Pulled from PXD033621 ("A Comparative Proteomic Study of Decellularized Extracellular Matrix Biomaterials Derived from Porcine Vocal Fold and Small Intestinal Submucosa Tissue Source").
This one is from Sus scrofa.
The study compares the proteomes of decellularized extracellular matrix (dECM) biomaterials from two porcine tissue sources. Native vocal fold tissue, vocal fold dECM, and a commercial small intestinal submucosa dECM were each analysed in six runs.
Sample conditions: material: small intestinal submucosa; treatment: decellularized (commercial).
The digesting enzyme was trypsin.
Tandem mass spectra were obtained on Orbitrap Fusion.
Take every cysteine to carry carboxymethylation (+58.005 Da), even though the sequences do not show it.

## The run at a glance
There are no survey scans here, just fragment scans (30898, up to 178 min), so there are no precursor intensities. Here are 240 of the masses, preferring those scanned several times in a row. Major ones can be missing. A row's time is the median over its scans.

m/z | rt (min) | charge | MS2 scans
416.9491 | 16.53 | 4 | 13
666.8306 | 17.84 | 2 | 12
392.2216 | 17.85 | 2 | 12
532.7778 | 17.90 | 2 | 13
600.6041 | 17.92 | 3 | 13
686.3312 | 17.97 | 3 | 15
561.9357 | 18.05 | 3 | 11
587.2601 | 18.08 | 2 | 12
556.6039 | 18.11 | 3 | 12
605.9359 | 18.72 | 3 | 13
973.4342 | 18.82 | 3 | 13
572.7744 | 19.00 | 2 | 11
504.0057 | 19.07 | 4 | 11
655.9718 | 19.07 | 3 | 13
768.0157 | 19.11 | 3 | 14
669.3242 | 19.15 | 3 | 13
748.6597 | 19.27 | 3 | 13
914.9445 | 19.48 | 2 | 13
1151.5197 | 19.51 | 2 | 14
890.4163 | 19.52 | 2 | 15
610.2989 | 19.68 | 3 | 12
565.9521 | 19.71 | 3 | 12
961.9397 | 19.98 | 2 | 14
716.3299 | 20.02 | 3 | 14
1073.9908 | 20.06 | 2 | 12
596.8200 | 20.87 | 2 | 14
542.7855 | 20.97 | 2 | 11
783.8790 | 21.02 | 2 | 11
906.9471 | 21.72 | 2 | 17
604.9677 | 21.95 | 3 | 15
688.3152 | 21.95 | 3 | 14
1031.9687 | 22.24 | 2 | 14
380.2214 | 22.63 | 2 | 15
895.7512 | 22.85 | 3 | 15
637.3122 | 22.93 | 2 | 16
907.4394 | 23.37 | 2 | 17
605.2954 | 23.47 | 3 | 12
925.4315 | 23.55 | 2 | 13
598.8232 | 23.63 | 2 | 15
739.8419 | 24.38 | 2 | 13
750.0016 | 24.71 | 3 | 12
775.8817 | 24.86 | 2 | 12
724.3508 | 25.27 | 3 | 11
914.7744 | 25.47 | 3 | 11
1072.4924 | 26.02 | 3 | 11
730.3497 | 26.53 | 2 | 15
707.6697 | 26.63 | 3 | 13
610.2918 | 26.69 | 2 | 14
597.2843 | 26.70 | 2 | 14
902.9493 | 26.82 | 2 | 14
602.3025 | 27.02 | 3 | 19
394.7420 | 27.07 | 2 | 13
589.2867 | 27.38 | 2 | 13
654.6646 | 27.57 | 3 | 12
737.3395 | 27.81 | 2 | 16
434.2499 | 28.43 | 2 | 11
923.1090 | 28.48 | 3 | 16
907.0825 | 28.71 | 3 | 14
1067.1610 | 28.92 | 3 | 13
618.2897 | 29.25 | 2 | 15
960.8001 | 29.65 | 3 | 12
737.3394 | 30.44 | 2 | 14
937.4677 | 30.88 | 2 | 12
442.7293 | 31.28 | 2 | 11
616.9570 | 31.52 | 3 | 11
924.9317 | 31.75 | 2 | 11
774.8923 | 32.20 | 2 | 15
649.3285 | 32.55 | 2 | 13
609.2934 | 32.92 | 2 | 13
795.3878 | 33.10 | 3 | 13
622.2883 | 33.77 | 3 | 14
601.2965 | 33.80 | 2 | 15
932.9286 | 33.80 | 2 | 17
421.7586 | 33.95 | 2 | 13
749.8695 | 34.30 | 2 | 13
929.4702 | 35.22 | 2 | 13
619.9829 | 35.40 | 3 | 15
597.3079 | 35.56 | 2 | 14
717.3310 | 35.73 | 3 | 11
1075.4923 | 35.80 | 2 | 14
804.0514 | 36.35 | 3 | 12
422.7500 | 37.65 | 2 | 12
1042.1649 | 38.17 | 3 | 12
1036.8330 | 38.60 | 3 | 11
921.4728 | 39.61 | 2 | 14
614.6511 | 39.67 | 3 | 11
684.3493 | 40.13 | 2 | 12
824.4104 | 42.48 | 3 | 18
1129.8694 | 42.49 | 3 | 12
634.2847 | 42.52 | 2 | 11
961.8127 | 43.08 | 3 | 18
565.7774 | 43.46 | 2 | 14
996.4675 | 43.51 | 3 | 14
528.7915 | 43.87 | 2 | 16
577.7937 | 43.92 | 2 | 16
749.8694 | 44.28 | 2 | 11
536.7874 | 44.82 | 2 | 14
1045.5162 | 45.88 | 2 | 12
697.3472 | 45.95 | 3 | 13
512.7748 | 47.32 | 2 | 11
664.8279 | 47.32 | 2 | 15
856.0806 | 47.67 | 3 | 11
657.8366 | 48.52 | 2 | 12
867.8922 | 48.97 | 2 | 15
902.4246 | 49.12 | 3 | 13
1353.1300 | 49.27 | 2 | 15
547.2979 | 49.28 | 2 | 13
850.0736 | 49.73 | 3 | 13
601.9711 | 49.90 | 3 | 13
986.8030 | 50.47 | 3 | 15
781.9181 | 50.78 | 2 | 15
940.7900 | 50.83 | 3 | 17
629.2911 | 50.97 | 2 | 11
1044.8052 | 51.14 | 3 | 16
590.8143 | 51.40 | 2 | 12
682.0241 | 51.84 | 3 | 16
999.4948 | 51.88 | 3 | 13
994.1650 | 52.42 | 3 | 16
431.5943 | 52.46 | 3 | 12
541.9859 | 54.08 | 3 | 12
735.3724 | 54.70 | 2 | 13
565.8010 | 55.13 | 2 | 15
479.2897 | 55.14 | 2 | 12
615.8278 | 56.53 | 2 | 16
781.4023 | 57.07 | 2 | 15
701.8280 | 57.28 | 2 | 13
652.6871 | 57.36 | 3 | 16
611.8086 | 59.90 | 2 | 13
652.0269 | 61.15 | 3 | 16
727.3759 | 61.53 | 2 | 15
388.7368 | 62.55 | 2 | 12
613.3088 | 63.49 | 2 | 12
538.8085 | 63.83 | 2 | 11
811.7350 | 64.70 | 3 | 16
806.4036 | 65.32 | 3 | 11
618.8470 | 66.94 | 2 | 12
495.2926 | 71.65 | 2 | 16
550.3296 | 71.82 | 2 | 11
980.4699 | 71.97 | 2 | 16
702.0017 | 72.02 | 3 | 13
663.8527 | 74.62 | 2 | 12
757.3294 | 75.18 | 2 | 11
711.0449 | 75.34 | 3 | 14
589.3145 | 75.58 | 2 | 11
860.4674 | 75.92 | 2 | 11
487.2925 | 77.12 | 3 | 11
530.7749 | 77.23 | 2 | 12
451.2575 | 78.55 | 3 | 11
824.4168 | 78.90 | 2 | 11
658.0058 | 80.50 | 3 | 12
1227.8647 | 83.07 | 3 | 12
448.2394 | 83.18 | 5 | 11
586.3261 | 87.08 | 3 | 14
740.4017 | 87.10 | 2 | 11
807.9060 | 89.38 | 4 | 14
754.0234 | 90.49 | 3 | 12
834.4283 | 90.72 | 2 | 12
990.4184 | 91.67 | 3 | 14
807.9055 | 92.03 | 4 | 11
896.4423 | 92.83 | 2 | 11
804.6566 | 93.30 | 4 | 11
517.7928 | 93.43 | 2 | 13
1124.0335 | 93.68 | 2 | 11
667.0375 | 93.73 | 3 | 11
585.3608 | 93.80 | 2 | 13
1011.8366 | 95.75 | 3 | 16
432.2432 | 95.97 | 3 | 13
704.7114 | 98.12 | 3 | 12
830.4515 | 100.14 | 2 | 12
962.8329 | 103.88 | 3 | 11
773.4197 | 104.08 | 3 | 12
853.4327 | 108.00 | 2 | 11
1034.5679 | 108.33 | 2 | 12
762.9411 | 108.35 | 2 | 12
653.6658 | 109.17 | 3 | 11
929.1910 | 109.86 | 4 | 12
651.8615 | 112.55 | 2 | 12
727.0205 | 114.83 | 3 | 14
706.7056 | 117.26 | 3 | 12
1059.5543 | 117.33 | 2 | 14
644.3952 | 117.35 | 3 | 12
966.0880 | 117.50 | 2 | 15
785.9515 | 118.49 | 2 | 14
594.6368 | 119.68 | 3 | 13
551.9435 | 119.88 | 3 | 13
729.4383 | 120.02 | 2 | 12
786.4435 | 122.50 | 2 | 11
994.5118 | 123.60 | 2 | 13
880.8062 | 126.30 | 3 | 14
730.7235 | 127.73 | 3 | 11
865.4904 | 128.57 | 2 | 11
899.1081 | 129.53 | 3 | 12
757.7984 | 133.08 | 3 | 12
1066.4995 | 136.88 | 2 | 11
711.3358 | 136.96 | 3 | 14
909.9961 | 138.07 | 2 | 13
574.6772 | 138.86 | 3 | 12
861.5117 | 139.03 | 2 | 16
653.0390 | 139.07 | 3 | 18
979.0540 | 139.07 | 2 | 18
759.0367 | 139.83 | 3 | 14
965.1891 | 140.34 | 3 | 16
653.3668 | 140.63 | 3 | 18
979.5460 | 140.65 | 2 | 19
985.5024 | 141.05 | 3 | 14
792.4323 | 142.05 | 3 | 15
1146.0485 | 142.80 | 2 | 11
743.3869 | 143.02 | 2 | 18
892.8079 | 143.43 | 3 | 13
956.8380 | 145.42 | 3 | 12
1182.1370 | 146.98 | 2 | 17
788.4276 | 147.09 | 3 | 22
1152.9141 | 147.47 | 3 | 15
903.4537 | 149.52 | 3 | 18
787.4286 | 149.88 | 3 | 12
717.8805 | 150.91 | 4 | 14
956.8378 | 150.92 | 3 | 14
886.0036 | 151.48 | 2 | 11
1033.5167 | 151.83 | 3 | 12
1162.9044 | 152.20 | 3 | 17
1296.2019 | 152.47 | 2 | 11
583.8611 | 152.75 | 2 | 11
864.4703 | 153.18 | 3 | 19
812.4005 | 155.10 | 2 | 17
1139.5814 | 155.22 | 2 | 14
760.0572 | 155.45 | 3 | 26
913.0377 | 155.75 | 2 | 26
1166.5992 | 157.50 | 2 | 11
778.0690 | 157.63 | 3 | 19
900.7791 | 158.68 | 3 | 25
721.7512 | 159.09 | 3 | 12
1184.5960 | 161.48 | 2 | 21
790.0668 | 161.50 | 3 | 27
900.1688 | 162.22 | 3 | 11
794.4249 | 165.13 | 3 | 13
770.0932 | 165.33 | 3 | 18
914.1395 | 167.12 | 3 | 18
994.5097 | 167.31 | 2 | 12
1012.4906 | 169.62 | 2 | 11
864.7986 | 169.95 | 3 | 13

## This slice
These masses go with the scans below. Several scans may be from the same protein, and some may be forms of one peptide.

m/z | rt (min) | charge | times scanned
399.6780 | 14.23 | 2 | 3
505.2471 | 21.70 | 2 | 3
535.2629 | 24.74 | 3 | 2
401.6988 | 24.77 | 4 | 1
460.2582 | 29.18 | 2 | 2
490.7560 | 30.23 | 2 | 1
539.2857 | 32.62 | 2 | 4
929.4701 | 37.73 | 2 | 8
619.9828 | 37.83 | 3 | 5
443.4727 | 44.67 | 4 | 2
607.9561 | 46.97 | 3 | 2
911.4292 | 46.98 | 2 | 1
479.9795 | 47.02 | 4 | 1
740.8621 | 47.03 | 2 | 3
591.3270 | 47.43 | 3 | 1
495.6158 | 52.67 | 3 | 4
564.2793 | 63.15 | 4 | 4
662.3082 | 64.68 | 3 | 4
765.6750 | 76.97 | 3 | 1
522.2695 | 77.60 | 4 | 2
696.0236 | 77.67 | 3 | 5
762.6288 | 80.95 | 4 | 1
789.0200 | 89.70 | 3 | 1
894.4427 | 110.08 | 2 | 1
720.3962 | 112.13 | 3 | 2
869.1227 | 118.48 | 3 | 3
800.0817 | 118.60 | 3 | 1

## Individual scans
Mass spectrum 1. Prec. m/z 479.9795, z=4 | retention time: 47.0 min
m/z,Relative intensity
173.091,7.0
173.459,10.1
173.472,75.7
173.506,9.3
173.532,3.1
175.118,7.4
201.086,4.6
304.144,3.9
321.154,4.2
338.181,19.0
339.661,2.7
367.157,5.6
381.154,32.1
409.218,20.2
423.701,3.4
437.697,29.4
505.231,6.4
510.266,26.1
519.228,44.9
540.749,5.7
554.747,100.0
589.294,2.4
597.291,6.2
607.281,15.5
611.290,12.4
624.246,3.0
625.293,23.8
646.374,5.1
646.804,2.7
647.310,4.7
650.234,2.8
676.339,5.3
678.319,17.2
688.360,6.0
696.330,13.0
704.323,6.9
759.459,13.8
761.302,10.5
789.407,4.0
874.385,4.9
Likeliest peptide: HEM[+31.9898]PPHIYAIADTAYR, high
Peak labels: 173.091 [internal-TA], 175.118 [y_1], 304.144 [y_5-H2O++], 321.154 [y_2-NH3], 338.181 [y_2], 339.661 [y_6-H2O++], 381.154 [b_6++], 409.218 [y_3], 437.697 [b_7++], 510.266 [y_4], 519.228 [b_8++], 554.747 [b_9++], 607.281 [y_5-H2O], 611.290 [b_10++], 624.246 [b_5], 625.293 [y_5], 646.804 [b_11++], 678.319 [y_6-H2O], 696.330 [y_6], 704.323 [b_12++], 761.302 [b_6], 874.385 [b_7]

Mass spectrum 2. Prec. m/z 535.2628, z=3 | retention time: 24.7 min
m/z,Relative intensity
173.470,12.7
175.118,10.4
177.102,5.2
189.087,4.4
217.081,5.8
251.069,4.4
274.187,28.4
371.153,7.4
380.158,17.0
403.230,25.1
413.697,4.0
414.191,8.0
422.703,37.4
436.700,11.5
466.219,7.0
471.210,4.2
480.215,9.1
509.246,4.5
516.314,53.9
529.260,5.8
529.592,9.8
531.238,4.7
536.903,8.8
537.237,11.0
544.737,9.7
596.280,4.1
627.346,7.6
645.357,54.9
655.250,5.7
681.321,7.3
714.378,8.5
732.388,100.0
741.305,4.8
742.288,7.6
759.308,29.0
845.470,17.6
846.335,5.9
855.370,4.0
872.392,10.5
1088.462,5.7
Likeliest peptide: NKHESM[+31.9898]ISELEVR, high
Peak labels: 175.118 [y_1], 189.087 [internal-ES-CO], 217.081 [internal-ES], 251.069 [internal-SM[+31.9898]], 274.187 [y_2], 371.153 [b_6-H2O++], 380.158 [b_6++], 403.230 [y_3], 436.700 [b_7++], 471.210 [b_8-H2O++], 480.215 [b_8++], 509.246 [b_4], 516.314 [y_4], 529.260 [parent-H2O+++], 529.592 [parent-NH3+++], 544.737 [b_9++], 596.280 [b_5], 627.346 [y_5-H2O], 645.357 [y_5], 681.321 [y_11++], 714.378 [y_6-H2O], 732.388 [y_6], 741.305 [b_6-H2O], 742.288 [b_6-NH3], 759.308 [b_6], 845.470 [y_7], 855.370 [b_7-NH3], 872.392 [b_7], 1088.462 [b_9]

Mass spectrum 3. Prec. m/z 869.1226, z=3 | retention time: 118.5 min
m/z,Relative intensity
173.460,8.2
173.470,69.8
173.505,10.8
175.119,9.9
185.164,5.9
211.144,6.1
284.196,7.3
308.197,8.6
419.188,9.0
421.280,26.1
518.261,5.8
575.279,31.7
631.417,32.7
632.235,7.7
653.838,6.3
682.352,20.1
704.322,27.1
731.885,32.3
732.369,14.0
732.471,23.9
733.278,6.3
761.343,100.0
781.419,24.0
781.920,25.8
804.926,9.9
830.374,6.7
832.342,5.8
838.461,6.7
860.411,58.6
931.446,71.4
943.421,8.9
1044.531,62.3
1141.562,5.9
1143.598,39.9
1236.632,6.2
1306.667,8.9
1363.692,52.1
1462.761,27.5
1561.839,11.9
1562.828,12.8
Likeliest peptide: LPPLPITPGM[+31.9898]EGAGVVIAVGEGVEDR, moderate
Peak labels: 175.119 [y_1], 211.144 [b_2], 284.196 [internal-VIA], 308.197 [b_3], 419.188 [y_3], 421.280 [b_4], 518.261 [y_4], 575.279 [y_5], 631.417 [b_6], 704.322 [y_6], 732.471 [b_7], 761.343 [y_7], 860.411 [y_8], 931.446 [y_9], 1044.531 [y_10], 1143.598 [y_11], 1306.667 [b_13], 1363.692 [b_14], 1462.761 [b_15], 1561.839 [b_16]

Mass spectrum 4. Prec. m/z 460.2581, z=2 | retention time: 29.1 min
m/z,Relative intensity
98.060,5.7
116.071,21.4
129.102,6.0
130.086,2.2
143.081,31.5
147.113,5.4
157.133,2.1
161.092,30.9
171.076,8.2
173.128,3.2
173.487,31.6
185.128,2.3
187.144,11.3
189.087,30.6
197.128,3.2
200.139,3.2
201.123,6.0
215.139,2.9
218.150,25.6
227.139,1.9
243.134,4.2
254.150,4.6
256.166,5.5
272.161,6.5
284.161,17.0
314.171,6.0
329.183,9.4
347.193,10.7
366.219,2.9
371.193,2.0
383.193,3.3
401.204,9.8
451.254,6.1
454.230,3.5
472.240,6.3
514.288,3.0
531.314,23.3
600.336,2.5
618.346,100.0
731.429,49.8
Likeliest peptide: STISALEAK, very high
Peak labels: 129.102 [y_1-H2O], 130.086 [y_1-NH3], 147.113 [y_1], 157.133 [internal-AL-CO], 161.092 [a_2], 171.076 [b_2-H2O], 185.128 [internal-AL], 187.144 [internal-TI-CO], 189.087 [b_2], 197.128 [internal-TI-H2O], 200.139 [y_2-H2O], 201.123 [y_2-NH3], 215.139 [internal-TI], 218.150 [y_2], 243.134 [internal-LE], 254.150 [internal-ISA-H2O], 272.161 [internal-ISA], 284.161 [b_3-H2O], 314.171 [internal-ALE], 329.183 [y_3-H2O], 347.193 [y_3], 366.219 [y_7++], 371.193 [b_4-H2O], 401.204 [internal-SALE], 451.254 [parent-H2O++], 514.288 [y_5-NH3], 531.314 [y_5], 600.336 [y_6-H2O], 618.346 [y_6], 731.429 [y_7]

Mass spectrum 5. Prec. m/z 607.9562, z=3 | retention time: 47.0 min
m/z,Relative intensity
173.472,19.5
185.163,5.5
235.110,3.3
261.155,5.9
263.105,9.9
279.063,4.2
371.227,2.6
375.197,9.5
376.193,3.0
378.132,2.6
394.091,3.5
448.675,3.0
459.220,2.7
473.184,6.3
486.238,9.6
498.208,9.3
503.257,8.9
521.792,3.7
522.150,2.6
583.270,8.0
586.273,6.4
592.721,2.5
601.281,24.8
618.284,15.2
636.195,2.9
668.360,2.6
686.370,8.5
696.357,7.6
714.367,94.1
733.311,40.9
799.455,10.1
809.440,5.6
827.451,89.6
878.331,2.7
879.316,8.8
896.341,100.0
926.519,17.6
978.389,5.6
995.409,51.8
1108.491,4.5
Likeliest peptide: KLEDDILVM[+31.9898]DDQNNK, high
Peak labels: 235.110 [internal-VM[+31.9898]-CO], 261.155 [y_2], 263.105 [internal-VM[+31.9898]], 279.063 [internal-M[+31.9898]D], 371.227 [b_3], 375.197 [y_3], 378.132 [internal-VM[+31.9898]D], 394.091 [internal-M[+31.9898]DD], 448.675 [y_7++], 473.184 [internal-LEDD], 498.208 [y_8++], 503.257 [y_4], 522.150 [internal-M[+31.9898]DDQ], 583.270 [b_5-H2O], 601.281 [b_5], 618.284 [y_5], 686.370 [a_6], 696.357 [b_6-H2O], 714.367 [b_6], 733.311 [y_6], 799.455 [a_7], 809.440 [b_7-H2O], 827.451 [b_7], 878.331 [y_7-H2O], 879.316 [y_7-NH3], 896.341 [y_7], 926.519 [b_8], 978.389 [y_8-NH3], 995.409 [y_8], 1108.491 [y_9]

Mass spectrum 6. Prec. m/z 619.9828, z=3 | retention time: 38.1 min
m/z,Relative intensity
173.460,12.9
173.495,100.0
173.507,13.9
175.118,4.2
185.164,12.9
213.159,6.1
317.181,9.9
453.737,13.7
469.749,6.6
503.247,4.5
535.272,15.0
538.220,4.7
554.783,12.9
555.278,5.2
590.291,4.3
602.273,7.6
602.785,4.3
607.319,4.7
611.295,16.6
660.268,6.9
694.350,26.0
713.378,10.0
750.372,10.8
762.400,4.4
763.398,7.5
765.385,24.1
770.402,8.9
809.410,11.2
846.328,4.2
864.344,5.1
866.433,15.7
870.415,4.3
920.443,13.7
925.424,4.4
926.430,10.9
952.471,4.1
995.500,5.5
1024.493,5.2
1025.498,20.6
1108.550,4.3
Likeliest peptide: VGPP[+15.9949]GPTGAP[+15.9949]GPAGPLGEP[+15.9949]GK, very low
Peak labels: 317.181 [y_3], 469.749 [y_10++], 503.247 [y_5], 554.783 [y_12++], 713.378 [y_7], 750.372 [b_9], 770.402 [y_8], 920.443 [b_11], 995.500 [y_11], 1108.550 [y_12]

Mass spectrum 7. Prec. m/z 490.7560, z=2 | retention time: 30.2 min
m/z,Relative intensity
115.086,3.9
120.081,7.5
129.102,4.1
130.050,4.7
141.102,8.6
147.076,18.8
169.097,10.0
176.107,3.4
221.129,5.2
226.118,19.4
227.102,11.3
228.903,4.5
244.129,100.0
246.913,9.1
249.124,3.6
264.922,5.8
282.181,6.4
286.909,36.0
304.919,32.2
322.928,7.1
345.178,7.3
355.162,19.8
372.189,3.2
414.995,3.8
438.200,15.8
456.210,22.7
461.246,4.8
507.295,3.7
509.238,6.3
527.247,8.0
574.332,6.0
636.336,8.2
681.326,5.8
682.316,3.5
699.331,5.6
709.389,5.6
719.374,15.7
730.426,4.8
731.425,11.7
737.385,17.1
Likeliest peptide: APIPQETPQ, very high
Peak labels: 130.050 [y_1-NH3], 141.102 [a_2], 147.076 [y_1], 169.097 [b_2], 226.118 [y_2-H2O], 227.102 [y_2-NH3], 244.129 [y_2], 282.181 [b_3], 345.178 [y_3], 355.162 [internal-PQE], 456.210 [y_4-H2O], 507.295 [b_5], 636.336 [b_6], 681.326 [y_6-H2O], 699.331 [y_6], 709.389 [a_7], 719.374 [b_7-H2O], 737.385 [b_7]

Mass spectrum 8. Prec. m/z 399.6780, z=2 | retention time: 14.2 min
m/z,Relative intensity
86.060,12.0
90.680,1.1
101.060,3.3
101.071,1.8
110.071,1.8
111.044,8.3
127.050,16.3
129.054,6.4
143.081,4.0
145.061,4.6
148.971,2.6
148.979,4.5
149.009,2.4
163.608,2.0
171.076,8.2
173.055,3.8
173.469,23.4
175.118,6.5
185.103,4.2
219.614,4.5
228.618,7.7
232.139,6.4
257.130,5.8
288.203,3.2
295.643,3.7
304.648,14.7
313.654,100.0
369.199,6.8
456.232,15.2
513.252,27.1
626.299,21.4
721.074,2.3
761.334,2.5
Likeliest peptide: GDP[+15.9949]GSHGR, high
Peak labels: 110.071 [H immonium], 143.081 [internal-P[+15.9949]G-CO], 145.061 [a_2], 171.076 [internal-P[+15.9949]G], 173.055 [b_2], 175.118 [y_1], 219.614 [y_4-H2O++], 228.618 [y_4++], 232.139 [y_2], 257.130 [y_5++], 304.648 [y_6-H2O++], 313.654 [y_6++], 369.199 [y_3], 456.232 [y_4], 513.252 [y_5], 626.299 [y_6]

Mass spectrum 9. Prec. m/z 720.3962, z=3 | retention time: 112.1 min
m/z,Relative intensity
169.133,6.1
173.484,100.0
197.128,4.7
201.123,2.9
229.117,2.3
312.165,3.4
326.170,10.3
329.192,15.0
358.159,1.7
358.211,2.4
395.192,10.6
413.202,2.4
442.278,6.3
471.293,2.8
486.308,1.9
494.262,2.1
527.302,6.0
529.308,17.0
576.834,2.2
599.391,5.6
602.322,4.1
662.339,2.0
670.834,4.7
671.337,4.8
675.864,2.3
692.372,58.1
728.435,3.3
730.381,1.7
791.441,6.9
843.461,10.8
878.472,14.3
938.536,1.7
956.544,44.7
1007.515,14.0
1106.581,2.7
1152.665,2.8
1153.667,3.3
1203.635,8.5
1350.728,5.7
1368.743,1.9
Likeliest peptide: DLEKPFLLPVESVYSIPGR, very high
Peak labels: 169.133 [internal-PV-CO], 197.128 [internal-PV], 201.123 [a_2], 229.117 [b_2], 312.165 [y_3-NH3], 326.170 [internal-PVE], 329.192 [y_3], 358.159 [b_3], 358.211 [internal-PFL], 413.202 [internal-PVES], 442.278 [y_4], 471.293 [internal-PFLL], 486.308 [internal-KPFL], 527.302 [b_9++], 529.308 [y_5], 576.834 [b_10++], 602.322 [y_11++], 675.864 [b_12-H2O++], 692.372 [y_6], 730.381 [b_6], 791.441 [y_7], 843.461 [b_7], 878.472 [y_8], 938.536 [b_8-H2O], 956.544 [b_8], 1007.515 [y_9], 1106.581 [y_10], 1152.665 [b_10], 1153.667 [b_10 isotope], 1203.635 [y_11], 1350.728 [b_12-H2O], 1368.743 [b_12]

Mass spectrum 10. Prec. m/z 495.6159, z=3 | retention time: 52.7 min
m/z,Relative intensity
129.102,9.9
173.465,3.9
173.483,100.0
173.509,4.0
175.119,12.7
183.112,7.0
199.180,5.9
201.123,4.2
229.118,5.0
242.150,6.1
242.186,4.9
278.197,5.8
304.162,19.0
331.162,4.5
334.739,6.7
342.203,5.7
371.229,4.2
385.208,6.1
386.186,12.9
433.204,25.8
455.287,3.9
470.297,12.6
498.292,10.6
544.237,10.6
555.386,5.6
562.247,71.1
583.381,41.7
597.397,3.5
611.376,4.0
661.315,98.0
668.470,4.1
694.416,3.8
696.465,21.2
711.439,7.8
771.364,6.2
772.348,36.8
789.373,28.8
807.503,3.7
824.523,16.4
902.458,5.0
Likeliest peptide: LKEVLLQVEEER, very high
Peak labels: 175.119 [y_1], 201.123 [internal-EV-CO], 229.118 [internal-EV], 242.150 [internal-LQ], 242.186 [b_2], 304.162 [y_2], 331.162 [y_5++], 342.203 [internal-EVL], 371.229 [b_3], 386.186 [y_6-H2O++], 433.204 [y_3], 455.287 [internal-EVLL], 470.297 [b_4], 544.237 [y_4-H2O], 555.386 [a_5], 562.247 [y_4], 583.381 [b_5], 661.315 [y_5], 668.470 [a_6], 696.465 [b_6], 771.364 [y_6-H2O], 772.348 [y_6-NH3], 789.373 [y_6], 807.503 [b_7-NH3], 824.523 [b_7], 902.458 [y_7]

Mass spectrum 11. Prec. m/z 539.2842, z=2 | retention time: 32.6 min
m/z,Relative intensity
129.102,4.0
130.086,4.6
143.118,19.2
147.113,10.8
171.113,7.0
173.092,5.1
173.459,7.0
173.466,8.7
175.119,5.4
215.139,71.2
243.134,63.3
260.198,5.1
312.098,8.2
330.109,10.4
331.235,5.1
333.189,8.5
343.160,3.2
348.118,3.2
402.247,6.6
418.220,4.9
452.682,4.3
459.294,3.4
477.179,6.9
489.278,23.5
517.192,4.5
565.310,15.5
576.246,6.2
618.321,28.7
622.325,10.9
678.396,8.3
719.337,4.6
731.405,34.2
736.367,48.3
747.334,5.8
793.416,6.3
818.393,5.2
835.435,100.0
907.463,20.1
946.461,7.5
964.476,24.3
Likeliest peptide: LEVNM[+31.9898]QALK, high
Peak labels: 129.102 [y_1-H2O], 130.086 [y_1-NH3], 147.113 [y_1], 215.139 [a_2], 243.134 [b_2], 260.198 [y_2], 331.235 [y_3], 343.160 [internal-EVN], 418.220 [y_7++], 459.294 [y_4], 477.179 [internal-NM[+31.9898]QA], 622.325 [y_5], 719.337 [y_6-NH3], 736.367 [y_6], 747.334 [b_6], 835.435 [y_7], 946.461 [y_8-H2O], 964.476 [y_8]

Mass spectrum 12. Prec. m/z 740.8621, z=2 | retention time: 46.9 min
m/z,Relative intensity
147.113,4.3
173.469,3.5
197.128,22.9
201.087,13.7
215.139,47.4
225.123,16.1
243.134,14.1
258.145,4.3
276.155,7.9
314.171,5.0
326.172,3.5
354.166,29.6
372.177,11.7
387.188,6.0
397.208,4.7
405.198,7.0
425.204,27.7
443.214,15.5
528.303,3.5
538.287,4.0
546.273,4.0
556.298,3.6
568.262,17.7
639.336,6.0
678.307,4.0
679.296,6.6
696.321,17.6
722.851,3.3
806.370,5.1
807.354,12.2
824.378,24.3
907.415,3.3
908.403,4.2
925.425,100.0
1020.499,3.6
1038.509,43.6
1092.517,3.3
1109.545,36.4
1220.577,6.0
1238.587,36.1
Likeliest peptide: EIEALTQQYEEK, very high
Peak labels: 147.113 [y_1], 201.087 [internal-EA], 215.139 [a_2], 225.123 [b_2-H2O], 243.134 [b_2], 258.145 [y_2-H2O], 276.155 [y_2], 314.171 [internal-IEA], 354.166 [b_3-H2O], 372.177 [b_3], 387.188 [y_3-H2O], 405.198 [y_3], 425.204 [b_4-H2O], 443.214 [b_4], 528.303 [a_5], 538.287 [b_5-H2O], 546.273 [y_9-H2O++], 556.298 [b_5], 568.262 [y_4], 639.336 [b_6-H2O], 678.307 [y_5-H2O], 679.296 [y_5-NH3], 696.321 [y_5], 806.370 [y_6-H2O], 807.354 [y_6-NH3], 824.378 [y_6], 907.415 [y_7-H2O], 908.403 [y_7-NH3], 925.425 [y_7], 1020.499 [y_8-H2O], 1038.509 [y_8], 1092.517 [y_9-NH3], 1109.545 [y_9], 1220.577 [y_10-H2O], 1238.587 [y_10]

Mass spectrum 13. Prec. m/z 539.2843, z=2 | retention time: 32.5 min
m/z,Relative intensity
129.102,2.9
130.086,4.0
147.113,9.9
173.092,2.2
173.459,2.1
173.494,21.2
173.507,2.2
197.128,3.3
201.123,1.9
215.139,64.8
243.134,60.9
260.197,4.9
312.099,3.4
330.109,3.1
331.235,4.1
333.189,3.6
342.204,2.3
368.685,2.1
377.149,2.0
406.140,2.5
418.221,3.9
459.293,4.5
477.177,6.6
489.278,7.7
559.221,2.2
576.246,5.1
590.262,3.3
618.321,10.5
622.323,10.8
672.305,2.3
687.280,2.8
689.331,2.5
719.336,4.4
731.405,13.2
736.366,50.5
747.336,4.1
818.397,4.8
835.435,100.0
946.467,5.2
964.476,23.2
The same precursor as scan 11 and at about the same time. The peaks in common include that scan's y_2, y_3, y_4, y_5, y_6, y_7, y_7++ and y_8.
Likeliest peptide: LEVNM[+31.9898]QALK, high
Peak labels: 129.102 [y_1-H2O], 130.086 [y_1-NH3], 147.113 [y_1], 215.139 [a_2], 243.134 [b_2], 260.197 [y_2], 331.235 [y_3], 342.204 [b_3], 368.685 [y_6++], 377.149 [internal-VNM[+31.9898]], 406.140 [internal-NM[+31.9898]Q], 418.221 [y_7++], 459.293 [y_4], 477.177 [internal-NM[+31.9898]QA], 622.323 [y_5], 719.336 [y_6-NH3], 736.366 [y_6], 747.336 [b_6], 835.435 [y_7], 946.467 [y_8-H2O], 964.476 [y_8]

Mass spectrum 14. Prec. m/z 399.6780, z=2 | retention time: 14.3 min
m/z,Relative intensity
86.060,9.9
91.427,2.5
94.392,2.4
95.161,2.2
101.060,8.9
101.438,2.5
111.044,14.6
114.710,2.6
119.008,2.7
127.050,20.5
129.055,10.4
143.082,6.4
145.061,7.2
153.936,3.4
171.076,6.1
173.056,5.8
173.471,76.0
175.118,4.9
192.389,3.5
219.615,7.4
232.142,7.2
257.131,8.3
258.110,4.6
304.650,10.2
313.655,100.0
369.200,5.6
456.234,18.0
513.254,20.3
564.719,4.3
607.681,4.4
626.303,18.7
The same precursor as scan 8 and at about the same time. Recurring here: that scan's y_1, y_2, y_3, y_4, y_5, y_5++, y_6 and y_6++.
Likeliest peptide: GDP[+15.9949]GSHGR, high
Peak labels: 143.082 [internal-P[+15.9949]G-CO], 145.061 [a_2], 171.076 [internal-P[+15.9949]G], 173.056 [b_2], 175.118 [y_1], 219.615 [y_4-H2O++], 232.142 [y_2], 257.131 [y_5++], 258.110 [a_3], 304.650 [y_6-H2O++], 313.655 [y_6++], 369.200 [y_3], 456.234 [y_4], 513.254 [y_5], 626.303 [y_6]

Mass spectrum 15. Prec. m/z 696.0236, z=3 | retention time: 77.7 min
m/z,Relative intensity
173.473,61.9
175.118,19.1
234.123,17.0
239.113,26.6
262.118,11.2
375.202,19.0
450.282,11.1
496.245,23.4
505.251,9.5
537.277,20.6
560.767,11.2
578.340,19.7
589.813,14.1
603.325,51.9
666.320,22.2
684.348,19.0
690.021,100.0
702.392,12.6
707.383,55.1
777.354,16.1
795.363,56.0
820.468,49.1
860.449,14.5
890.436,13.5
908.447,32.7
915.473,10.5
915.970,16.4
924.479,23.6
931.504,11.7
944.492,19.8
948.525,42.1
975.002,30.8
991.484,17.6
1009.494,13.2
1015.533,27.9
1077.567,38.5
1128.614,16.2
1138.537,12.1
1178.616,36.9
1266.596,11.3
Likeliest peptide: HTQAVEELTEQLEQFKR, very high
Peak labels: 175.118 [y_1], 239.113 [b_2], 450.282 [y_3], 496.245 [b_9-H2O++], 505.251 [b_9++], 537.277 [b_5], 560.767 [b_10-H2O++], 578.340 [y_4], 589.813 [y_9++], 666.320 [b_6], 690.021 [parent-H2O+++], 707.383 [y_5], 777.354 [b_7-H2O], 795.363 [b_7], 820.468 [y_6], 860.449 [y_14++], 890.436 [b_8-H2O], 908.447 [b_8], 915.473 [y_15-H2O++], 915.970 [y_15-NH3++], 924.479 [y_15++], 931.504 [y_7-NH3], 948.525 [y_7], 975.002 [y_16++], 991.484 [b_9-H2O], 1009.494 [b_9], 1077.567 [y_8], 1138.537 [b_10], 1178.616 [y_9], 1266.596 [b_11]

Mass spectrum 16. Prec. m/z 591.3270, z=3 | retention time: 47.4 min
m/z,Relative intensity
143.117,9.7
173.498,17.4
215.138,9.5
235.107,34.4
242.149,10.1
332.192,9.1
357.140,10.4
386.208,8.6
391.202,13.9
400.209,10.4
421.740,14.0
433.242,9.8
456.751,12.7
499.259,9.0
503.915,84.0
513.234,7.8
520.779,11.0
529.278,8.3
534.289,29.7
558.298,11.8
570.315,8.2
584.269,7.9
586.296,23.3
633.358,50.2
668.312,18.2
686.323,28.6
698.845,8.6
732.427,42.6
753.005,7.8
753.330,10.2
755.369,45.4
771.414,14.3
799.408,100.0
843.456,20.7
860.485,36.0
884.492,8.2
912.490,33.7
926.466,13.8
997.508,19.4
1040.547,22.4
Likeliest peptide: NRPSSGSLIQVVTTQGK, very high
Peak labels: 242.149 [internal-IQ], 332.192 [y_3], 391.202 [b_8-H2O++], 400.209 [b_8++], 421.740 [y_8-H2O++], 433.242 [y_4], 456.751 [b_9++], 520.779 [b_10++], 534.289 [y_5], 570.315 [b_11++], 633.358 [y_6], 668.312 [b_7-H2O], 686.323 [b_7], 732.427 [y_7], 771.414 [a_8], 799.408 [b_8], 843.456 [y_8-NH3], 860.485 [y_8], 884.492 [a_9], 912.490 [b_9], 1040.547 [b_10]

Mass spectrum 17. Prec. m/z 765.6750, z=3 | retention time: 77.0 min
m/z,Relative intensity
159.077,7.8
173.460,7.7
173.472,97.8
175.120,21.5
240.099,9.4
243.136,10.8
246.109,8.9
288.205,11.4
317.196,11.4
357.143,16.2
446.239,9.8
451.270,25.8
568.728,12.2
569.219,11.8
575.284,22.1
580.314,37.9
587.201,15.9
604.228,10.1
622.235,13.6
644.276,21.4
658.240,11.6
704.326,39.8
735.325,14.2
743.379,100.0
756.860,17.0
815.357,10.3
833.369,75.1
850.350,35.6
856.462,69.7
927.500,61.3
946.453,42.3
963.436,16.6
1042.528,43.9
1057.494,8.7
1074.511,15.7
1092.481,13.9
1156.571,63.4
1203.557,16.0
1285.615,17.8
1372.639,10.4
Likeliest peptide: M[+15.9949]AQQM[+15.9949]LDLEEQLEEEEAAR, very high
Peak labels: 175.120 [y_1], 317.196 [y_3], 446.239 [y_4], 575.284 [y_5], 604.228 [b_5-H2O], 622.235 [b_5], 704.326 [y_6], 735.325 [b_6], 815.357 [y_7-H2O], 833.369 [y_7], 850.350 [b_7], 946.453 [y_8], 963.436 [b_8], 1057.494 [y_9-NH3], 1074.511 [y_9], 1092.481 [b_9], 1203.557 [y_10]
Probable co-eluting peptide: TGSENDALYEYLR, 2+, precursor 765.86. Ions: 159.077 [b_2], 246.109 [b_3], 288.205 [y_2], 451.270 [y_3], 580.314 [y_4], 743.379 [y_5], 856.462 [y_6], 927.500 [y_7], 1042.528 [y_8], 1156.571 [y_9], 1285.615 [y_10], 1372.639 [y_11]

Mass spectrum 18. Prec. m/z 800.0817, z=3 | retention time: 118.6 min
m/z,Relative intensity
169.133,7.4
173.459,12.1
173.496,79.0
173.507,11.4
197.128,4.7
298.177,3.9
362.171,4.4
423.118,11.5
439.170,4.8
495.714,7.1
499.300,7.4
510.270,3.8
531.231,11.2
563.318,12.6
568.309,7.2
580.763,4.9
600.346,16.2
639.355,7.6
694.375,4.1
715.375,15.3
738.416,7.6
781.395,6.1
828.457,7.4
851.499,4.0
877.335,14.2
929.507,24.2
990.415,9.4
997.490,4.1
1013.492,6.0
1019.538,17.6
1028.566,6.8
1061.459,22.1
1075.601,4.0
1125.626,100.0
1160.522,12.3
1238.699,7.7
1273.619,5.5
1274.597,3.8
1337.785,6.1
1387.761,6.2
Likeliest peptide: DSGM[+31.9898]PSGAAAIAVLPVTLDTPLNR, high
Peak labels: 169.133 [internal-PV-CO], 197.128 [internal-PV], 298.177 [internal-PVT], 423.118 [b_4], 499.300 [y_4], 563.318 [y_10++], 600.346 [y_5], 715.375 [y_6], 828.457 [y_7], 877.335 [b_10], 929.507 [y_8], 990.415 [b_11], 1028.566 [y_9], 1061.459 [b_12], 1125.626 [y_10], 1160.522 [b_13], 1238.699 [y_11], 1273.619 [b_14], 1337.785 [y_12]

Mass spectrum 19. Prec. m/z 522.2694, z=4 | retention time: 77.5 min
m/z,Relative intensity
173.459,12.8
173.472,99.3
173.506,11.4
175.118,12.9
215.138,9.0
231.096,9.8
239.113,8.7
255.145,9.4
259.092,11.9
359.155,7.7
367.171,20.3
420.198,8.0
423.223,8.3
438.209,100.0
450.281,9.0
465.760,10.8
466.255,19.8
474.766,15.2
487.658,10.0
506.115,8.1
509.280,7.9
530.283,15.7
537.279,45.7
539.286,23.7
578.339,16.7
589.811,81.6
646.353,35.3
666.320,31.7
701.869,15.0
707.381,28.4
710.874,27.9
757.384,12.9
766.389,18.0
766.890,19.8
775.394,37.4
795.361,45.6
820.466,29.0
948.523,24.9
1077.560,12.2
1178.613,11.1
Same neutral mass as scan 15, in a different charge state and at about the same time. The peaks in common include that scan's y_3, y_4, y_5, y_6, y_7, y_8, y_9 and y_9++.
Likeliest peptide: HTQAVEELTEQLEQFKR, very high
Peak labels: 175.118 [y_1], 215.138 [internal-LT], 231.096 [internal-TE], 239.113 [b_2], 259.092 [internal-EE], 359.155 [internal-TEQ], 367.171 [b_3], 420.198 [b_4-H2O], 438.209 [b_4], 450.281 [y_3], 465.760 [y_7-H2O++], 466.255 [y_7-NH3++], 474.766 [y_7++], 509.280 [a_5], 530.283 [y_8-H2O++], 537.279 [b_5], 539.286 [y_8++], 578.339 [y_4], 589.811 [y_9++], 646.353 [y_10++], 666.320 [b_6], 701.869 [y_11-H2O++], 707.381 [y_5], 710.874 [y_11++], 766.389 [y_12-H2O++], 766.890 [y_12-H2O++ isotope], 775.394 [y_12++], 795.361 [b_7], 820.466 [y_6], 948.523 [y_7], 1077.560 [y_8], 1178.613 [y_9]

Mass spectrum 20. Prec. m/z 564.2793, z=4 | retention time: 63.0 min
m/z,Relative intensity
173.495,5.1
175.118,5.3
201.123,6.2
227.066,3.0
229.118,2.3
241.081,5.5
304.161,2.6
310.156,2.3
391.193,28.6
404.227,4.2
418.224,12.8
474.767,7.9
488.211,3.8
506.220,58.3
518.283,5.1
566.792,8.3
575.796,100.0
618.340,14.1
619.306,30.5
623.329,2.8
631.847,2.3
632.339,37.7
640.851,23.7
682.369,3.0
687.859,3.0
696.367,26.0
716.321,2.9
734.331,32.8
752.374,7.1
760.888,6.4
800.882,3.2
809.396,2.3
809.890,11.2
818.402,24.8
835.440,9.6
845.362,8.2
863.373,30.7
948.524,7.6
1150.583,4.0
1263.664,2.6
Likeliest peptide: IRELEGHISDLQEDLDSER, very high
Peak labels: 175.118 [y_1], 201.123 [internal-IS], 229.118 [internal-DL], 304.161 [y_2], 310.156 [y_5++], 391.193 [y_3], 418.224 [b_7++], 474.767 [b_8++], 488.211 [y_4-H2O], 506.220 [y_4], 518.283 [b_9++], 566.792 [b_10-H2O++], 575.796 [b_10++], 619.306 [y_5], 623.329 [b_11-H2O++], 632.339 [b_11++], 687.859 [b_12-NH3++], 696.367 [b_12++], 716.321 [y_6-H2O], 734.331 [y_6], 752.374 [b_13-NH3++], 760.888 [b_13++], 809.396 [b_14-H2O++], 809.890 [b_14-NH3++], 818.402 [b_14++], 835.440 [b_7], 845.362 [y_7-H2O], 863.373 [y_7], 948.524 [b_8], 1150.583 [b_10], 1263.664 [b_11]

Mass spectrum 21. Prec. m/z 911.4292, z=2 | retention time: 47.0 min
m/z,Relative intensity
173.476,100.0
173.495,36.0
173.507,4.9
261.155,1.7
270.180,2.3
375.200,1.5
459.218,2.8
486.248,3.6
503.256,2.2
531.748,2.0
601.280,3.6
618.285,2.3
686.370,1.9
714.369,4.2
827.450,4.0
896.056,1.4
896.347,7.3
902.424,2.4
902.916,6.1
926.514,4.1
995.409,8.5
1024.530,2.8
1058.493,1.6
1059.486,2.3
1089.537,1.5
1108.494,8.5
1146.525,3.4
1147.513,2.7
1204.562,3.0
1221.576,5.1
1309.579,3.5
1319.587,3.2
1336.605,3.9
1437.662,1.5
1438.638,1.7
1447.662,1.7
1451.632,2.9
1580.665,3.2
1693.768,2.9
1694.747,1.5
Same neutral mass as scan 5, at another charge and at about the same time. Recurring here: that scan's b_8, y_2, y_3, y_4, y_5, y_7, y_8 and y_9.
Likeliest peptide: KLEDDILVM[+31.9898]DDQNNK, high
Peak labels: 261.155 [y_2], 375.200 [y_3], 486.248 [b_4], 503.256 [y_4], 601.280 [b_5], 618.285 [y_5], 686.370 [a_6], 714.369 [b_6], 827.450 [b_7], 896.347 [y_7], 902.424 [parent-H2O++], 902.916 [parent-NH3++], 926.514 [b_8], 995.409 [y_8], 1089.537 [b_9], 1108.494 [y_9], 1204.562 [b_10], 1221.576 [y_10], 1319.587 [b_11], 1336.605 [y_11], 1447.662 [b_12], 1451.632 [y_12], 1580.665 [y_13], 1693.768 [y_14]

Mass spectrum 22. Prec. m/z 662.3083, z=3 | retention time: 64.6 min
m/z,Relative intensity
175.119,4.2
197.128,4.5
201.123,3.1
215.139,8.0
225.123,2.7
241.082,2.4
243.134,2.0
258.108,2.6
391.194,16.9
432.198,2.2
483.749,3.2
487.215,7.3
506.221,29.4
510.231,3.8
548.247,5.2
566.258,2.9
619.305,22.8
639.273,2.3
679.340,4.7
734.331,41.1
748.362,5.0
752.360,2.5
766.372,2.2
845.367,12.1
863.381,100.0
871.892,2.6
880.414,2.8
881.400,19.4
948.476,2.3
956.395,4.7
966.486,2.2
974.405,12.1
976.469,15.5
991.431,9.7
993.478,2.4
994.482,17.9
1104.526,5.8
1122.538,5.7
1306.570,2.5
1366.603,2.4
Compared with scan 20, this peptide measures about 269.19 Da lighter. The peaks in common include that scan's y_1, y_3, y_4, y_5, y_6 and y_7. Moved by the same mass: scan 20's b_7 to 566.258 (b_5 here), b_8 to 679.340 (b_6 here), b_10 to 881.400 (b_8 here), b_11 to 994.482 (b_9 here).
Likeliest peptide: ELEGHISDLQEDLDSER, very high
Peak labels: 175.119 [y_1], 201.123 [internal-IS], 215.139 [a_2], 225.123 [b_2-H2O], 243.134 [b_2], 258.108 [internal-QE], 391.194 [y_3], 487.215 [y_8-H2O++], 506.221 [y_4], 548.247 [b_5-H2O], 566.258 [b_5], 619.305 [y_5], 679.340 [b_6], 734.331 [y_6], 748.362 [b_7-H2O], 766.372 [b_7], 845.367 [y_7-H2O], 863.381 [y_7], 871.892 [y_15++], 881.400 [b_8], 966.486 [a_9], 974.405 [y_8-NH3], 976.469 [b_9-H2O], 991.431 [y_8], 994.482 [b_9], 1104.526 [y_9], 1122.538 [b_10], 1306.570 [y_11], 1366.603 [b_12]

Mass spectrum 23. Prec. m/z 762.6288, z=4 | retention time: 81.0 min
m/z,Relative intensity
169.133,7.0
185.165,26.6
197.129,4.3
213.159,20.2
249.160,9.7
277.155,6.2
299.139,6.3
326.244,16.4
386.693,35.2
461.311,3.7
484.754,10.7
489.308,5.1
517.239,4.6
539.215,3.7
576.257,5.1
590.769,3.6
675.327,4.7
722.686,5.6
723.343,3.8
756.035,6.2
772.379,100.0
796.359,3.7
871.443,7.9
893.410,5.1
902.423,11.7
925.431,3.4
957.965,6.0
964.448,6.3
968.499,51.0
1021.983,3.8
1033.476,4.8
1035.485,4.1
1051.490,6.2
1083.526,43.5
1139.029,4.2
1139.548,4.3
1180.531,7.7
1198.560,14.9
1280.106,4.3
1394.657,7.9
Likeliest peptide: VILYYTEPGSQVSHEAASFPVPVM[+31.9898]THR, very low
Peak labels: 169.133 [internal-PV-CO], 185.165 [a_2], 197.129 [internal-PV], 213.159 [b_2], 249.160 [internal-LY-CO], 277.155 [internal-LY], 326.244 [b_3], 386.693 [y_6++], 461.311 [a_4], 484.754 [y_8++], 489.308 [b_4], 576.257 [y_4], 675.327 [y_5], 722.686 [y_20+++], 772.379 [y_6], 871.443 [y_7], 957.965 [b_18-H2O++], 968.499 [y_8], 1083.526 [y_20++], 1198.560 [y_22++], 1280.106 [y_23++]

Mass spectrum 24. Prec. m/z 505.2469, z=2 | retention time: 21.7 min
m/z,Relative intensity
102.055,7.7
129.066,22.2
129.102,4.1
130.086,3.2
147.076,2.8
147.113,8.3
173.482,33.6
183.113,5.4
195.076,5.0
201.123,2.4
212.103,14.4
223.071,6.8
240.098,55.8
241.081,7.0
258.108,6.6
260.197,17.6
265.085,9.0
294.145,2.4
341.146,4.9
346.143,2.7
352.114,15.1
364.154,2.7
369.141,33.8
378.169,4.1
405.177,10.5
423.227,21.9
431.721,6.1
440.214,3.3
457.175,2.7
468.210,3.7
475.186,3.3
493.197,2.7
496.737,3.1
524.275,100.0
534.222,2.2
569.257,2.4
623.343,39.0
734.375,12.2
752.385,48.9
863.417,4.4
Likeliest peptide: EQEVTM[+31.9898]LK, high
Peak labels: 102.055 [a_1], 129.102 [y_1-H2O], 130.086 [y_1-NH3], 147.113 [y_1], 183.113 [internal-VT-H2O], 201.123 [internal-VT], 240.098 [b_2-H2O], 241.081 [b_2-NH3], 258.108 [b_2], 260.197 [y_2], 265.085 [internal-TM[+31.9898]], 346.143 [internal-VTM[+31.9898]-H2O], 364.154 [internal-VTM[+31.9898]], 369.141 [b_3-H2O], 378.169 [internal-TM[+31.9898]L], 423.227 [y_3], 431.721 [y_7-H2O++], 468.210 [b_4-H2O], 493.197 [internal-EVTM[+31.9898]], 496.737 [parent-NH3++], 524.275 [y_4], 569.257 [b_5-H2O], 623.343 [y_5], 734.375 [y_6-H2O], 752.385 [y_6], 863.417 [y_7-NH3]

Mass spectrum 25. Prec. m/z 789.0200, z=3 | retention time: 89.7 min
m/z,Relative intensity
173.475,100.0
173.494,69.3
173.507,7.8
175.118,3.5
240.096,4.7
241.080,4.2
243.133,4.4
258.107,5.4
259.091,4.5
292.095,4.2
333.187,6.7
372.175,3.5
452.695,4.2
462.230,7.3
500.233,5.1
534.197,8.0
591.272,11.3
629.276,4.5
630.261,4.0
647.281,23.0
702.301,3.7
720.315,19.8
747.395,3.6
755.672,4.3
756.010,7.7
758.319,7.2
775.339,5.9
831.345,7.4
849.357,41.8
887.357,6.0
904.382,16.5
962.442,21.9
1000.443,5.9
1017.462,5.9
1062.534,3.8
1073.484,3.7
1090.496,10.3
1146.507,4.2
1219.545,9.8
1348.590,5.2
Likeliest peptide: M[+31.9898]QQNIQELEEQLEEEESAR, high
Peak labels: 175.118 [y_1], 240.096 [internal-QE-H2O], 241.080 [internal-EE-H2O], 243.133 [internal-EL], 258.107 [internal-QE], 259.091 [internal-EE], 292.095 [b_2], 333.187 [y_3], 372.175 [internal-ELE], 462.230 [y_4], 500.233 [internal-QELE], 534.197 [b_4], 591.272 [y_5], 629.276 [b_5-H2O], 647.281 [b_5], 702.301 [y_6-H2O], 720.315 [y_6], 758.319 [b_6-NH3], 775.339 [b_6], 831.345 [y_7-H2O], 849.357 [y_7], 887.357 [b_7-NH3], 904.382 [b_7], 962.442 [y_8], 1000.443 [b_8-NH3], 1017.462 [b_8], 1090.496 [y_9], 1146.507 [b_9], 1219.545 [y_10], 1348.590 [y_11]

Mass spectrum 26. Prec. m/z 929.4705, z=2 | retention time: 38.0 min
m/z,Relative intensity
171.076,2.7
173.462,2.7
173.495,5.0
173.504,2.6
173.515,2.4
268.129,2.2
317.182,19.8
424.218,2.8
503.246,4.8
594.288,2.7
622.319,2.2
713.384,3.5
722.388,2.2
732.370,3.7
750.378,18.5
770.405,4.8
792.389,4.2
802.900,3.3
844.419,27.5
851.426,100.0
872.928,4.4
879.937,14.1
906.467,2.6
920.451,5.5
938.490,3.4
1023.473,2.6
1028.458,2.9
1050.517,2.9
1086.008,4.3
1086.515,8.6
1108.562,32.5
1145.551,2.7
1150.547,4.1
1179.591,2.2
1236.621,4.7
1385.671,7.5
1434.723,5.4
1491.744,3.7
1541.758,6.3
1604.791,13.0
Likeliest peptide: VGPP[+15.9949]GPTGAP[+15.9949]GPAGPLGEP[+15.9949]GK, moderate
Peak labels: 171.076 [internal-P[+15.9949]G], 268.129 [internal-GPP[+15.9949]], 317.182 [y_3], 424.218 [b_5], 503.246 [y_5], 622.319 [b_7], 713.384 [y_7], 722.388 [a_9], 732.370 [b_9-H2O], 750.378 [b_9], 770.405 [y_8], 802.900 [y_18++], 851.426 [y_19++], 879.937 [y_20++], 920.451 [b_11], 938.490 [y_10], 1108.562 [y_12], 1145.551 [b_14], 1179.591 [y_13], 1236.621 [y_14], 1434.723 [y_16], 1491.744 [y_17], 1541.758 [b_18], 1604.791 [y_18]

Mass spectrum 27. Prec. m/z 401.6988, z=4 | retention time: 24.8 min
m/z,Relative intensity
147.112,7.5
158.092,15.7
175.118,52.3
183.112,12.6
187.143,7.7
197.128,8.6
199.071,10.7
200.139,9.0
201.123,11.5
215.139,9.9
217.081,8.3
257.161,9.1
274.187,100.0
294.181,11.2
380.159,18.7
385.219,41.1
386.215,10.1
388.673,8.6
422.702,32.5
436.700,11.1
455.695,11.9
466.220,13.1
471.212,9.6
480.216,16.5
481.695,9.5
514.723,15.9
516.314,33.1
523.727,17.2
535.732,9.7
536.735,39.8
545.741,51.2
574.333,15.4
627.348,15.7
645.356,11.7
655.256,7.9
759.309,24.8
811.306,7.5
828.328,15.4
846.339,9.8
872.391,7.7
The same neutral mass as scan 2, in a different charge state and at about the same time. The peaks in common include scan 2's b_6++, b_7, b_7++, b_8++, y_1, y_2, y_4 and y_5.
Likeliest peptide: NKHESM[+31.9898]ISELEVR, moderate
Peak labels: 158.092 [y_1-NH3], 175.118 [y_1], 183.112 [internal-IS-H2O], 199.071 [internal-ES-H2O], 201.123 [internal-IS], 217.081 [internal-ES], 257.161 [y_2-NH3], 274.187 [y_2], 380.159 [b_6++], 385.219 [y_3-H2O], 436.700 [b_7++], 471.212 [b_8-H2O++], 480.216 [b_8++], 516.314 [y_4], 535.732 [b_9-H2O++], 627.348 [y_5-H2O], 645.356 [y_5], 759.309 [b_6], 872.391 [b_7]

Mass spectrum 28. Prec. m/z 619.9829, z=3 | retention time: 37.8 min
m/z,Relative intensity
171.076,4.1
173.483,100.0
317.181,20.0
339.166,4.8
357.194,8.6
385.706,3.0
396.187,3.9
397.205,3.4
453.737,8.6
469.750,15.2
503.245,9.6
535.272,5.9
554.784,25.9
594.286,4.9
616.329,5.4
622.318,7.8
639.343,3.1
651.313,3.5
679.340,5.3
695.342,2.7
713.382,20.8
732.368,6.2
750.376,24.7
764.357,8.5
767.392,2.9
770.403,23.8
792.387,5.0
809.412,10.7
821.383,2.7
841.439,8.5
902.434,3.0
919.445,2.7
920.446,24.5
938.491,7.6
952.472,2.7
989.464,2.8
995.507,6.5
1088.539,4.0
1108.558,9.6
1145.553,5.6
Likeliest peptide: VGPP[+15.9949]GPTGAP[+15.9949]GPAGPLGEP[+15.9949]GK, low
Peak labels: 171.076 [internal-P[+15.9949]G], 317.181 [y_3], 339.166 [internal-AP[+15.9949]GP], 357.194 [y_7++], 385.706 [y_8++], 396.187 [internal-P[+15.9949]GPAG], 397.205 [internal-PLGE], 469.750 [y_10++], 503.245 [y_5], 554.784 [y_12++], 616.329 [y_6], 622.318 [b_7], 679.340 [b_8], 713.382 [y_7], 732.368 [b_9-H2O], 750.376 [b_9], 770.403 [y_8], 841.439 [y_9], 902.434 [b_11-H2O], 920.446 [b_11], 938.491 [y_10], 995.507 [y_11], 1088.539 [b_13], 1108.558 [y_12], 1145.553 [b_14]

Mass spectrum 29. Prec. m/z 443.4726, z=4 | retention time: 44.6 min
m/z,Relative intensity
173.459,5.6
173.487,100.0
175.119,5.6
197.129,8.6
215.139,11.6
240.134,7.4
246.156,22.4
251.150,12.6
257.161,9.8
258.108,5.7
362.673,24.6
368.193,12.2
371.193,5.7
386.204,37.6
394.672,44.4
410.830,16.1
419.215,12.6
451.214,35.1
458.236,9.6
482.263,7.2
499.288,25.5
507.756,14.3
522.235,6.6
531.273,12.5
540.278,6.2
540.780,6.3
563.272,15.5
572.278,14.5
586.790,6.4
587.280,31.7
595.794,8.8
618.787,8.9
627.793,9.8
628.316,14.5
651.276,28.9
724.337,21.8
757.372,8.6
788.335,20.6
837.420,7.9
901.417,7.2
Likeliest peptide: KQELEEILHEM[+15.9949]EAR, very high
Peak labels: 175.119 [y_1], 240.134 [b_2-NH3], 246.156 [y_2], 251.150 [internal-LH], 257.161 [b_2], 258.108 [internal-QE], 362.673 [y_6-CH4SO++], 368.193 [b_3-H2O], 371.193 [internal-QEL], 386.204 [b_3], 394.672 [y_6++], 419.215 [y_7-CH4SO++], 451.214 [y_7++], 458.236 [y_4-CH4SO], 482.263 [b_4-NH3], 499.288 [b_4], 507.756 [y_8++], 522.235 [y_4], 540.278 [y_9-CH4SO++], 540.780 [y_9-CH4SO++ isotope], 563.272 [y_9-H2O++], 572.278 [y_9++], 587.280 [y_5-CH4SO], 627.793 [y_10-H2O++], 651.276 [y_5], 724.337 [y_6-CH4SO], 757.372 [b_6], 788.335 [y_6], 837.420 [y_7-CH4SO], 901.417 [y_7]

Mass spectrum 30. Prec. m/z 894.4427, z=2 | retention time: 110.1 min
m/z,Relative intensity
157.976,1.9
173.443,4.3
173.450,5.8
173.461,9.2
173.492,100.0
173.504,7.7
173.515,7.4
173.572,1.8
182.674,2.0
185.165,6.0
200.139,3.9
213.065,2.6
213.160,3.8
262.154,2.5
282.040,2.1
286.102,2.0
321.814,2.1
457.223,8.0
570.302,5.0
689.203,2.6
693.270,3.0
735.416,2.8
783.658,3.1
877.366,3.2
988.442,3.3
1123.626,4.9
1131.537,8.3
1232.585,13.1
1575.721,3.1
Likeliest peptide: VLEDVTGEEFVLFM[+31.9898]K, low
Peak labels: 185.165 [a_2], 213.160 [b_2], 457.223 [b_4], 570.302 [y_4], 1131.537 [y_9], 1232.585 [y_10], 1575.721 [y_13]

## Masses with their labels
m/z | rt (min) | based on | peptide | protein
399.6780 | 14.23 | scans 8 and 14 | GDP[+15.9949]GSHGR | COL5A2
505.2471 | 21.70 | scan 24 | EQEVTM[+31.9898]LK | Myosin-11 (A0A8D1AHE1)
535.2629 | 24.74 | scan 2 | NKHESM[+31.9898]ISELEVR | Myosin-11 (A0A8D1AHE1)
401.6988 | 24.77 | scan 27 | NKHESM[+31.9898]ISELEVR (uncertain) | Myosin-11 (A0A8D1AHE1), if the peptide is right
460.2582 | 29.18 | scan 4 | STISALEAK | Myosin-11 (A0A8D1AHE1)
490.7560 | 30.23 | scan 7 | APIPQETPQ | Myosin-11 (A0A8D1AHE1)
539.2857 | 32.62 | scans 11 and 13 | LEVNM[+31.9898]QALK | Myosin-11 (A0A8D1AHE1)
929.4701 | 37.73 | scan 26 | VGPP[+15.9949]GPTGAP[+15.9949]GPAGPLGEP[+15.9949]GK (uncertain) | COL5A2, if the peptide is right
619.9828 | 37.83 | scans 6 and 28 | VGPP[+15.9949]GPTGAP[+15.9949]GPAGPLGEP[+15.9949]GK (uncertain) | COL5A2, if the peptide is right
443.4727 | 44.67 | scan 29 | KQELEEILHEM[+15.9949]EAR | Myosin-11 (A0A8D1AHE1)
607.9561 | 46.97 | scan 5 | KLEDDILVM[+31.9898]DDQNNK | Myosin-11 (A0A8D1AHE1)
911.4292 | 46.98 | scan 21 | KLEDDILVM[+31.9898]DDQNNK | Myosin-11 (A0A8D1AHE1)
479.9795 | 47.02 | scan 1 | HEM[+31.9898]PPHIYAIADTAYR | Myosin-11 (A0A8D1AHE1)
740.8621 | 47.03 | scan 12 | EIEALTQQYEEK | Myosin-11 (A0A8D1AHE1)
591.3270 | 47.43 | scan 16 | NRPSSGSLIQVVTTQGK | QDPR
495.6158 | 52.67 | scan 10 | LKEVLLQVEEER | Myosin-11 (A0A8D1AHE1)
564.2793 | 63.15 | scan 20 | IRELEGHISDLQEDLDSER | Myosin-11 (A0A8D1AHE1)
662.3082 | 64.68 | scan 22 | ELEGHISDLQEDLDSER | Myosin-11 (A0A8D1AHE1)
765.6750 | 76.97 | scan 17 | M[+15.9949]AQQM[+15.9949]LDLEEQLEEEEAAR | Myosin-11 (A0A8D1AHE1)
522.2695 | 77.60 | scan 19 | HTQAVEELTEQLEQFKR | Myosin-11 (A0A8D1AHE1)
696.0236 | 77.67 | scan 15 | HTQAVEELTEQLEQFKR | Myosin-11 (A0A8D1AHE1)
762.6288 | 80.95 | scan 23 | VILYYTEPGSQVSHEAASFPVPVM[+31.9898]THR (only a guess) | Collagen alpha-1(XV) chain (A0A480RME8), if the peptide is right
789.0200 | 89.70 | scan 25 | M[+31.9898]QQNIQELEEQLEEEESAR | a variant or close relative of Myosin-11 (A0A8D1AHE1)
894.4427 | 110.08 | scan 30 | VLEDVTGEEFVLFM[+31.9898]K (only a guess) | Apoptosis inhibitor 5 (A0A4X1SJH7), if the peptide is right
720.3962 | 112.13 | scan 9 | DLEKPFLLPVESVYSIPGR | Elongation factor Tu (A0A4X1UAP2)
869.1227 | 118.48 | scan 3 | LPPLPITPGM[+31.9898]EGAGVVIAVGEGVEDR (uncertain) | VAT1, if the peptide is right
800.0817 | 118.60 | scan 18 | DSGM[+31.9898]PSGAAAIAVLPVTLDTPLNR | QDPR

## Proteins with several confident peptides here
- Scans 1, 2, 4, 5, 7, 10, 11, 12, 13, 15, 17, 19, 20, 21, 22, 24, 25 and 29: 15 peptides of Myosin-11 (A0A8D1AHE1) or of its close relatives. Scan 27 may belong here too.
- Scans 16 and 18: 2 peptides of Dihydropteridine reductase (QDPR, Q8MJ30). These scans cover residues 167-190 and 219-235 of its 243 residues.